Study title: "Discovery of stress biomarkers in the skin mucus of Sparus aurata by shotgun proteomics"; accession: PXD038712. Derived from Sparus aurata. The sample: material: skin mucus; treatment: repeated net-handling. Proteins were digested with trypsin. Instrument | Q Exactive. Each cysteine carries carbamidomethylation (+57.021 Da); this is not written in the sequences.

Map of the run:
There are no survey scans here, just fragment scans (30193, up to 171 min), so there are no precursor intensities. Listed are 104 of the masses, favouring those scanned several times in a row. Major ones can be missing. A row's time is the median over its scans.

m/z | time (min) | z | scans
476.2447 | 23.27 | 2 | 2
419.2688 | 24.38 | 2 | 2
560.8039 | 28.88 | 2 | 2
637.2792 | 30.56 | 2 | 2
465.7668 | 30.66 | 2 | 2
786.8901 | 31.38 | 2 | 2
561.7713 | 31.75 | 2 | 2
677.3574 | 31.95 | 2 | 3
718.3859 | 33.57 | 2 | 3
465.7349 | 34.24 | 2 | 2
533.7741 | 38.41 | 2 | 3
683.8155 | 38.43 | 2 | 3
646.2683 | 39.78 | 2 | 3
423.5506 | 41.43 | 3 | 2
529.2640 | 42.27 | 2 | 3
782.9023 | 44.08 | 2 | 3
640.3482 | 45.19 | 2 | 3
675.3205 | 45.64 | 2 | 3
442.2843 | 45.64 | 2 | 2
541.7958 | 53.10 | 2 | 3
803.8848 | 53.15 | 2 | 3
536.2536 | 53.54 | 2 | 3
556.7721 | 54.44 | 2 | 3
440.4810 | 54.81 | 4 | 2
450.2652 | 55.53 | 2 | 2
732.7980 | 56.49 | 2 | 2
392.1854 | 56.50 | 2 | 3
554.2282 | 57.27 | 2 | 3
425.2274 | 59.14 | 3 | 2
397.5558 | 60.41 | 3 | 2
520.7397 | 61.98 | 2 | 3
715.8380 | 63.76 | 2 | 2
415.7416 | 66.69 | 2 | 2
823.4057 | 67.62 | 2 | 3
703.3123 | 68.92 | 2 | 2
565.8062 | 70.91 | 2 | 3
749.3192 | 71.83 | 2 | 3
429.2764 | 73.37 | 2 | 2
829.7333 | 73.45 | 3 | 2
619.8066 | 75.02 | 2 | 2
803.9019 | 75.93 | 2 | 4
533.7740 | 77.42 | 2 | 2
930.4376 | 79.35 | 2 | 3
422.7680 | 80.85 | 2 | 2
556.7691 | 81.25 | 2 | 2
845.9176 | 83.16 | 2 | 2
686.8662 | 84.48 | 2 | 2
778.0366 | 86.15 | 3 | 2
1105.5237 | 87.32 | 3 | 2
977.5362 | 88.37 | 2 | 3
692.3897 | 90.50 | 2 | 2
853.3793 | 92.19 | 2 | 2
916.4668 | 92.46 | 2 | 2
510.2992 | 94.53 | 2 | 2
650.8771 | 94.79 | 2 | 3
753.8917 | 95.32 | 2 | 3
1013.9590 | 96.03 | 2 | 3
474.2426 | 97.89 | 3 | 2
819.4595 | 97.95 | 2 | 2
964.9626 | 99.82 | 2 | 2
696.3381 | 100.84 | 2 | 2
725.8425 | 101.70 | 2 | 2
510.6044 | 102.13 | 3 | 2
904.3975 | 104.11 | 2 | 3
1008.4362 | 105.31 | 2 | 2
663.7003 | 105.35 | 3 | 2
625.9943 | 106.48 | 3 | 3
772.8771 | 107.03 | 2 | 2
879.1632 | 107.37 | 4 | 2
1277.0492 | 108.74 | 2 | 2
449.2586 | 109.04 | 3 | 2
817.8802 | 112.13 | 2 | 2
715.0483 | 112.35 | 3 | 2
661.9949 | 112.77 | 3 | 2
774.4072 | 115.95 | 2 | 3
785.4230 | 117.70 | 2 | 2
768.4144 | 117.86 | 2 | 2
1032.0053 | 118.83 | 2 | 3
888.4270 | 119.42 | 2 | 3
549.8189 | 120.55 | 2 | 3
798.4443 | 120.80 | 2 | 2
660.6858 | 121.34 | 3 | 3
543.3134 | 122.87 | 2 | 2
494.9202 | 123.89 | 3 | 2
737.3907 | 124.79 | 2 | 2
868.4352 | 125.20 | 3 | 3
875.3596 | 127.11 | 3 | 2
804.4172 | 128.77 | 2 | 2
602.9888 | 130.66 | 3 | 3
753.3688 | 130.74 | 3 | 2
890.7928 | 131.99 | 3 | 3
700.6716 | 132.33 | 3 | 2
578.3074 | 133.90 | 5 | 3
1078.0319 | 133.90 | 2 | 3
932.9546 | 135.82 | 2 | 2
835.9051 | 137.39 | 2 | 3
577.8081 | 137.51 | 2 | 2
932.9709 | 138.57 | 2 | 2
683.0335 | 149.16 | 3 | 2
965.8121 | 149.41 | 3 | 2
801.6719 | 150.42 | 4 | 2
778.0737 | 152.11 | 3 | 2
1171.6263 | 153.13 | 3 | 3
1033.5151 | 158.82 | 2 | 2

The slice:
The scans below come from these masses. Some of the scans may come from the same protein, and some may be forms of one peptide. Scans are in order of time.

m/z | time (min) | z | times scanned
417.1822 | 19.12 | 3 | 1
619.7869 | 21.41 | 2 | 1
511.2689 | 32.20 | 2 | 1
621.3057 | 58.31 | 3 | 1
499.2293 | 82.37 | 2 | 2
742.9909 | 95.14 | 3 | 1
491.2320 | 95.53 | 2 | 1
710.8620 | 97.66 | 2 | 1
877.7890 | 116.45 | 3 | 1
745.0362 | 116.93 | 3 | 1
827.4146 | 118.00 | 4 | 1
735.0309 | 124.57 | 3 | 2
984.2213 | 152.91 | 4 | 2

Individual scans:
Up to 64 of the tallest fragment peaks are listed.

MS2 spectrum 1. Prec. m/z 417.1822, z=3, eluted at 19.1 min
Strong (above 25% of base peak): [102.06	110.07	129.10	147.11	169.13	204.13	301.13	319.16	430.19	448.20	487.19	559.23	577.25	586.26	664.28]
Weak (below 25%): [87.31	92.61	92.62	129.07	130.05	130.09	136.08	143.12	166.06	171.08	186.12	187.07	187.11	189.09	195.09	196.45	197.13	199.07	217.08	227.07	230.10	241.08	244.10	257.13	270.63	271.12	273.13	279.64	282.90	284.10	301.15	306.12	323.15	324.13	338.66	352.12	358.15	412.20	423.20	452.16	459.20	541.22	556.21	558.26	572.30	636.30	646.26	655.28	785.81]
Peaks accounted for:
147.11 → y1
204.13 → y2
319.16 → y3
448.20 → y4
577.25 → y5
664.28 → y6
301.13 → b2
358.15 → b3
487.19 → b4
244.10 → b4 2+
586.26 → b5
129.10 → y1-H2O
130.09 → y1-NH3
186.12 → y2-H2O
187.11 → y2-NH3
301.15 → y3-H2O
430.19 → y4-H2O
559.23 → y5-H2O
646.26 → y6-H2O
324.13 → y6-NH3 2+
655.28 → b6-H2O
273.13 → a2
459.20 → a4
558.26 → a5
187.07 → GE internal
189.09 → SE-CO internal
195.09 → HG internal
199.07 → SE-H2O internal
217.08 → SE internal
423.20 → HGEV internal
102.06 → imm E
110.07 → imm H
136.08 → imm Y
Match: YHGEVSEEDGK, firm

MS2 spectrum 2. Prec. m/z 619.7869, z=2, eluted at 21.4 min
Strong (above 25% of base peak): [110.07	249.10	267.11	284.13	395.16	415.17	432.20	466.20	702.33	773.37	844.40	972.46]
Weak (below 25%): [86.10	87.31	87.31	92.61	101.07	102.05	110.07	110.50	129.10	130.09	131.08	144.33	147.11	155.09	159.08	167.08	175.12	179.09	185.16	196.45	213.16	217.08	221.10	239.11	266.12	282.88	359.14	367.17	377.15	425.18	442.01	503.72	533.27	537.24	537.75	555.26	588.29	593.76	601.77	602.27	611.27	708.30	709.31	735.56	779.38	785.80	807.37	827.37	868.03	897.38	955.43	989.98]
Peaks accounted for:
175.12 → y1
432.20 → y3
588.29 → y5
702.33 → y6
773.37 → y7
844.40 → y8
972.46 → y9
555.26 → y10 2+
267.11 → b2
395.16 → b3
466.20 → b4
537.24 → b5
708.30 → b7
807.37 → b8
415.17 → y3-NH3
955.43 → y9-NH3
249.10 → b2-H2O
377.15 → b3-H2O
102.05 → a1
239.11 → a2
367.17 → a3
779.38 → a8
611.27 → precursor-NH3 2+
266.12 → HQ internal
101.07 → imm Q
110.07 → imm H
Match: (ac)-SHQAANGVPCR, firm

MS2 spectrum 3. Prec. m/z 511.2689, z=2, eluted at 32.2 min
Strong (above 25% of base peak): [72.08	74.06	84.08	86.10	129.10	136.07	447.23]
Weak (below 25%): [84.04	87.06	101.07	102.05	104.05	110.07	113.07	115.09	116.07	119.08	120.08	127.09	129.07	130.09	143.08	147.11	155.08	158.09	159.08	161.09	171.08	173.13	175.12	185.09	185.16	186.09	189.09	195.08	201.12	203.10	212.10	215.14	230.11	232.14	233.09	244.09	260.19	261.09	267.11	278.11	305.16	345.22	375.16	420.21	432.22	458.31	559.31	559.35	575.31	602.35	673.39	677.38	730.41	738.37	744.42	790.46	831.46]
Peaks accounted for:
147.11 → y1
260.19 → y2
602.35 → y5
673.39 → y6
744.42 → y7
278.11 → b2
129.10 → y1-H2O
130.09 → y1-NH3
261.09 → b2-NH3
72.08 → imm V
84.04 → imm E-H2O
84.08 → imm K-NH3
86.10 → imm L/I
87.06 → imm N
102.05 → imm E
136.07 → imm Y
Match: YNAAVNEIK, firm

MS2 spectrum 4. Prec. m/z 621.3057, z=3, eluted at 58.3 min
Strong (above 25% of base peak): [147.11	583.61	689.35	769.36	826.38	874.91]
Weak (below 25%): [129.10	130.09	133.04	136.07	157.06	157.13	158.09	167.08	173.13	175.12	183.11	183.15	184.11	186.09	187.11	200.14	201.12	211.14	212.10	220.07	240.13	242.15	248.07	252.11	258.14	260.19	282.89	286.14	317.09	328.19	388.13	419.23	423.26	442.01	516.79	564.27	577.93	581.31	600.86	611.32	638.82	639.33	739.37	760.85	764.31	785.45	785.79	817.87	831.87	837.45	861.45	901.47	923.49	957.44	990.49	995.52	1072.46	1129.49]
Peaks accounted for:
175.12 → y1
516.79 → y9 2+
581.31 → y10 2+
638.82 → y11 2+
689.35 → y12 2+
769.36 → y13 2+
826.38 → y14 2+
874.91 → y15 2+
583.61 → y15 3+
211.14 → b2
158.09 → y1-NH3
760.85 → y13-NH3 2+
817.87 → y14-NH3 2+
183.15 → a2
133.04 → imm C(cam)
639.33 → y11 2+ isotope
Match: IPNCTDEALRETSISR, firm

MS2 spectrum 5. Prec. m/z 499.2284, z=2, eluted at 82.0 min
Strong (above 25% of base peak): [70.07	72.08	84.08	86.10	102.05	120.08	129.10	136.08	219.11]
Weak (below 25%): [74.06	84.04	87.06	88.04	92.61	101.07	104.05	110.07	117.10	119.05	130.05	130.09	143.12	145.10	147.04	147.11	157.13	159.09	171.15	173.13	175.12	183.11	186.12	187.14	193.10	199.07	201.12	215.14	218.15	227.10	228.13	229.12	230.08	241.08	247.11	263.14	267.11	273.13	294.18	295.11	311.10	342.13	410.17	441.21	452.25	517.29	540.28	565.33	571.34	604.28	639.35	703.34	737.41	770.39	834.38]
Peaks accounted for:
147.11 → y1
294.18 → y2
441.21 → y3
604.28 → y4
703.34 → y5
834.38 → y6
295.11 → b2
129.10 → y1-H2O
130.09 → y1-NH3
540.28 → y4-CH4SO
639.35 → y5-CH4SO
770.39 → y6-CH4SO
267.11 → a2
410.17 → VYM(ox) internal
72.08 → imm V
84.08 → imm K-NH3
104.05 → imm M
120.08 → imm F
136.08 → imm Y
Match: YMVYM(ox)FK, firm

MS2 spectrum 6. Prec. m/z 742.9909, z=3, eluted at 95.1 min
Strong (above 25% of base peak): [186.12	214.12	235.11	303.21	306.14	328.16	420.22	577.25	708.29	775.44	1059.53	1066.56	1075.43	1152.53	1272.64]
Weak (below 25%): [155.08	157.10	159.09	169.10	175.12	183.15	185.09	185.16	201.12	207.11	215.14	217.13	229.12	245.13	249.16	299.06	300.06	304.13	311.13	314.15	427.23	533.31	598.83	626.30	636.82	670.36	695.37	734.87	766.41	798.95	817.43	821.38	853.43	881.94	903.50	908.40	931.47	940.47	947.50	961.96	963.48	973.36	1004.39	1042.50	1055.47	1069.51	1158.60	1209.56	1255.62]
Peaks accounted for:
175.12 → y1
577.25 → y5
708.29 → y6
821.38 → y7
908.40 → y8
1055.47 → y9
1152.53 → y10
1004.39 → b8
1075.43 → b9
Match: ETTEHENYAPFSLMSEEGR, good

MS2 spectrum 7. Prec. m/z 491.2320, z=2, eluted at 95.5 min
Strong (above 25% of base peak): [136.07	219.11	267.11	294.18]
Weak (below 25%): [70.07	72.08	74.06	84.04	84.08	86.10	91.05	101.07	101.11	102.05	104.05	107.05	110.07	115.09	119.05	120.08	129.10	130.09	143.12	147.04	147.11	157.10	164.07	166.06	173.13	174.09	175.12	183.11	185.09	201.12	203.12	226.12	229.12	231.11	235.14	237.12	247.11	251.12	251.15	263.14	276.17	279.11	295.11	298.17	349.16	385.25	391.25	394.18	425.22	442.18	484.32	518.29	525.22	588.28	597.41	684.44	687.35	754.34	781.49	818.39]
Relative to scan 5, the neutral mass is about 15.99 Da lighter. The peaks in common include that scan's b2, y1 and y2. Moved by the same mass: scan 5's y3 to 425.22, y4 to 588.28, y5 to 687.35, y6 to 818.39.
Peaks accounted for:
147.11 → y1
294.18 → y2
425.22 → y3
588.28 → y4
687.35 → y5
818.39 → y6
295.11 → b2
394.18 → b3
129.10 → y1-H2O
130.09 → y1-NH3
276.17 → y2-H2O
267.11 → a2
203.12 → MV-CO internal
231.11 → MV internal
235.14 → VY-CO internal
251.12 → MF-CO internal
263.14 → VY internal
279.11 → MF internal
442.18 → YMF internal
525.22 → MVYM internal
72.08 → imm V
84.08 → imm K-NH3
101.11 → imm K
104.05 → imm M
120.08 → imm F
136.07 → imm Y
Match: YMVYMFK, firm

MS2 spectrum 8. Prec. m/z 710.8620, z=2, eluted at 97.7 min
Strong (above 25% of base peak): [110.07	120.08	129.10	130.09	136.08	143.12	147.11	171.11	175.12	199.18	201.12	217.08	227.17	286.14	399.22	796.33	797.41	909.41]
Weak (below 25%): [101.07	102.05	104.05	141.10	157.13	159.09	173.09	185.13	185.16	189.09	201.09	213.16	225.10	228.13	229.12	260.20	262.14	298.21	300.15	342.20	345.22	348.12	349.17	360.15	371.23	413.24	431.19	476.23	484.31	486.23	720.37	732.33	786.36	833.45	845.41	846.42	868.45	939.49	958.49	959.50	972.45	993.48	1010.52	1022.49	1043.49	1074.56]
Peaks accounted for:
262.14 → y2
349.17 → y3
486.23 → y4
796.33 → y6
909.41 → y7
1022.49 → y8
171.11 → b2
286.14 → b3
399.22 → b4
732.33 → y6-CH4SO
958.49 → y8-CH4SO
143.12 → a2
371.23 → a4
300.15 → ADL internal
342.20 → DLL internal
413.24 → ADLL internal
104.05 → imm M
110.07 → imm H
136.08 → imm Y
Match: VADLLLYM(ox)HSKD, firm

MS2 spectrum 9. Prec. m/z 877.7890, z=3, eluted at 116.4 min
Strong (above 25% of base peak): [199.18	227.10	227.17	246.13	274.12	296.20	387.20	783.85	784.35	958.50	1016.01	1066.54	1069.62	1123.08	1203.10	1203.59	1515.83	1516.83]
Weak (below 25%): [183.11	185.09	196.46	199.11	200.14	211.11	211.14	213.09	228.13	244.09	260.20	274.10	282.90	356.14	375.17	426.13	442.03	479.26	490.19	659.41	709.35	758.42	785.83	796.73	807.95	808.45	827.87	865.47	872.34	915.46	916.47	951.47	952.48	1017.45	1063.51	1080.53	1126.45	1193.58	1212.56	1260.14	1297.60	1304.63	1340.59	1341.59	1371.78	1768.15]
Peaks accounted for:
260.20 → y2
659.41 → y6
1069.62 → y10
1371.78 → y13
1515.83 → y15
758.42 → y15 2+
807.95 → y16 2+
865.47 → y17 2+
958.50 → y19 2+
1016.01 → y20 2+
1066.54 → y21 2+
1123.08 → y22 2+
1203.10 → y23 2+
227.17 → b2
387.20 → b3
1017.45 → b9
199.18 → a2
185.09 → PD-CO internal
200.14 → NL-CO internal
213.09 → PD internal
228.13 → NL internal
246.13 → LC-CO internal
274.10 → TDG internal
274.12 → LC internal
375.17 → CLT internal
490.19 → CLTD internal
808.45 → y16 2+ isotope
1203.59 → y23 2+ isotope
1516.83 → y15 isotope
Match: ILCLTDGEDVGSSSKPDVVTANLIK, firm

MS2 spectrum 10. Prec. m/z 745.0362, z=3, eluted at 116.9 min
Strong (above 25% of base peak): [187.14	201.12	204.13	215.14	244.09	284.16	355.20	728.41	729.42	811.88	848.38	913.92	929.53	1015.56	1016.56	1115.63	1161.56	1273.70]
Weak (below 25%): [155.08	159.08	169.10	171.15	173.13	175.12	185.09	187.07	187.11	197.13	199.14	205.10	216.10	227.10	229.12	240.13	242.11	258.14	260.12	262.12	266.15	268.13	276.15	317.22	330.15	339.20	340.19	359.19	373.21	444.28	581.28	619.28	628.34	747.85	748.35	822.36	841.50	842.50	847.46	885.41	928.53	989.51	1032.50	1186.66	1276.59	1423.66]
Peaks accounted for:
619.28 → y5
848.38 → y8
1032.50 → y10
1161.56 → y11
581.28 → y11 2+
187.07 → b2
159.08 → a2
Match: ADPSTITVSSLEAISAAHGYDK, tentative
Probably co-isolated: GGEYGFGAAFDGDGDRNMVLGK [z=3] - y2 204.13, b3 244.09, y3 317.22, y9 989.51, y12 1276.59, y13 1423.66

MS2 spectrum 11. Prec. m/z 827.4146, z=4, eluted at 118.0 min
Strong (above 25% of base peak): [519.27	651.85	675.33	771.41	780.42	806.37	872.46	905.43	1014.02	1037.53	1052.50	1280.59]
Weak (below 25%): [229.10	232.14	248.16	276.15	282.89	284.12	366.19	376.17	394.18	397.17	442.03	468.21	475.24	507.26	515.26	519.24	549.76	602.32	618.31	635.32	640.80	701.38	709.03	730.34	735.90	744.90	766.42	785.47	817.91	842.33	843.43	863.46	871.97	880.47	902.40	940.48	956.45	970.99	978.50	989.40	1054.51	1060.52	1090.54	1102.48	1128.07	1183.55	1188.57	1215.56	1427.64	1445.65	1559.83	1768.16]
Peaks accounted for:
276.15 → y2
519.24 → y4
618.31 → y5
675.33 → y6
806.37 → y7
905.43 → y8
1052.50 → y9
1183.55 → y10
1280.59 → y11
640.80 → y11 2+
394.18 → b4
507.26 → b5
635.32 → b6
602.32 → b12 2+
651.85 → b13 2+
701.38 → b14 2+
744.90 → b15 2+
1559.83 → b16
780.42 → b16 2+
872.46 → b18 2+
978.50 → b20 2+
1014.02 → b21 2+
1128.07 → b23 2+
376.17 → b4-H2O
735.90 → b15-H2O 2+
771.41 → b16-H2O 2+
863.46 → b18-H2O 2+
366.19 → a4
229.10 → PM internal
284.12 → PDA internal
397.17 → PSPD internal
468.21 → PSPDA internal
475.24 → PMFV internal
Match: ANAHIQGGAQRVVVSAPSPDAPMFVMGVNEEK, firm

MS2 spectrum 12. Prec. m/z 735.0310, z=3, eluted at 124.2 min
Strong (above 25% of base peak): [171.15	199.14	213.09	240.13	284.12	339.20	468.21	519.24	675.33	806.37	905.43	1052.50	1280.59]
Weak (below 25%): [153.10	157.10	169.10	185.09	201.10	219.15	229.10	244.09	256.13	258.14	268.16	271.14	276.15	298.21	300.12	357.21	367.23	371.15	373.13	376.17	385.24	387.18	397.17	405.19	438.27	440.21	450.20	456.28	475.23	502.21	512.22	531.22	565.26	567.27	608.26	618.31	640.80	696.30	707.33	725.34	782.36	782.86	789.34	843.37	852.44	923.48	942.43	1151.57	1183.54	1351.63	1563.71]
Compared with scan 11, the neutral mass is about 1103.56 Da lighter. Recurring here: scan 11's y5, y6, y7, y8, y9, y10, y11 and y11 2+. Shifted by that mass: scan 11's b16 to 456.28 (b5 here).
Peaks accounted for:
276.15 → y2
405.19 → y3
519.24 → y4
618.31 → y5
675.33 → y6
806.37 → y7
905.43 → y8
1052.50 → y9
1183.54 → y10
1280.59 → y11
640.80 → y11 2+
1351.63 → y12
1563.71 → y14
782.36 → y14 2+
199.14 → b2
298.21 → b3
385.24 → b4
456.28 → b5
852.44 → b9
923.48 → b10
1151.57 → b12
258.14 → y2-H2O
387.18 → y3-H2O
502.21 → y4-NH3
789.34 → y7-NH3
367.23 → b4-H2O
438.27 → b5-H2O
171.15 → a2
157.10 → GV internal
169.10 → AP internal
185.09 → PS internal
201.10 → PM-CO internal
213.09 → PD internal
229.10 → PM internal
244.09 → NE internal
256.13 → SAP internal
271.14 → GVN internal
284.12 → PDA internal
300.12 → SPD internal
357.21 → VVSA internal
371.15 → SPDA internal
373.13 → NEE internal
376.17 → PMF internal
397.17 → PSPD internal
468.21 → PSPDA internal
475.23 → PMFV internal
512.22 → PDAPM internal
565.26 → PSPDAP internal
782.86 → y14 2+ isotope
Match: VVVSAPSPDAPMFVMGVNEEK, firm

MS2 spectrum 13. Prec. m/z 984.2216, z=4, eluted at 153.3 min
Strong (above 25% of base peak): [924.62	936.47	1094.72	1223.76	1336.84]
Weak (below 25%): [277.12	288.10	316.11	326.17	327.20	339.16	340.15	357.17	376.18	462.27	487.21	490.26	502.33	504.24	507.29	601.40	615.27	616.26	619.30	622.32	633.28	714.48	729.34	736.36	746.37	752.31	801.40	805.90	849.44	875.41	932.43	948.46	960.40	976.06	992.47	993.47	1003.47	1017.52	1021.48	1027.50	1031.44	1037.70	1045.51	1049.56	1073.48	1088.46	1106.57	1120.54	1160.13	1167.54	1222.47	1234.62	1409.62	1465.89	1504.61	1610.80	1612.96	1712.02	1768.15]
Peaks accounted for:
507.29 → y4
622.32 → y5
736.36 → y6
849.44 → y7
936.47 → y8
1049.56 → y9
1106.57 → y10
1234.62 → y12
327.20 → b4
490.26 → b5
1021.48 → b10
1120.54 → b11
1409.62 → b14
1003.47 → b10-H2O
462.27 → a5
Match: GVLGYTEDSVVSSDFIGDTHSSIFDAGAGISLNDNFVK, good

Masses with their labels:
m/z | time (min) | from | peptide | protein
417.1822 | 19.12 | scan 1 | YHGEVSEEDGK | GAPDHS
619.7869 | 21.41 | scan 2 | (ac)-SHQAANGVPCR | alanine transaminase (B6A7X7)
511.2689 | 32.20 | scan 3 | YNAAVNEIK | SLMAP
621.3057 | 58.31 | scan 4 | IPNCTDEALRETSISR | UBC core domain-containing protein (A0A671TNC2)
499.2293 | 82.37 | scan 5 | YMVYM(ox)FK | GAPDHS
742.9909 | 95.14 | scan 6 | ETTEHENYAPFSLMSEEGR | UBC core domain-containing protein (A0A671TNC2)
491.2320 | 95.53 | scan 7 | YMVYMFK | GAPDHS
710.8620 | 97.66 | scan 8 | VADLLLYM(ox)HSKD | GAPDHS
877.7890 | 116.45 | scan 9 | ILCLTDGEDVGSSSKPDVVTANLIK | UBC core domain-containing protein (A0A671TNC2)
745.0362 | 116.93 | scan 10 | ADPSTITVSSLEAISAAHGYDK (uncertain) | UBC core domain-containing protein (A0A671TNC2), if the peptide is right
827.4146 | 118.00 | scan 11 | ANAHIQGGAQRVVVSAPSPDAPMFVMGVNEEK | GAPDHS
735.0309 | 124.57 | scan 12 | VVVSAPSPDAPMFVMGVNEEK | GAPDHS
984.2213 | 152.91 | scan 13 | GVLGYTEDSVVSSDFIGDTHSSIFDAGAGISLNDNFVK | GAPDHS

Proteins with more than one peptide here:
- Scans 1, 5, 7, 8, 11, 12 and 13: 6 peptides of Glyceraldehyde-3-phosphate dehydrogenase (GAPDHS, A0A671WFH9). These scans cover residues 41-47, 55-65, 107-138, 272-309 and 324-335 of its 335 residues.
- Scans 4, 6 and 9: 3 peptides of UBC core domain-containing protein (LOC115589783, A0A671TNC2). These scans cover residues 42-60, 90-105 and 347-371 of its 747 residues. Scan 10 may belong here too.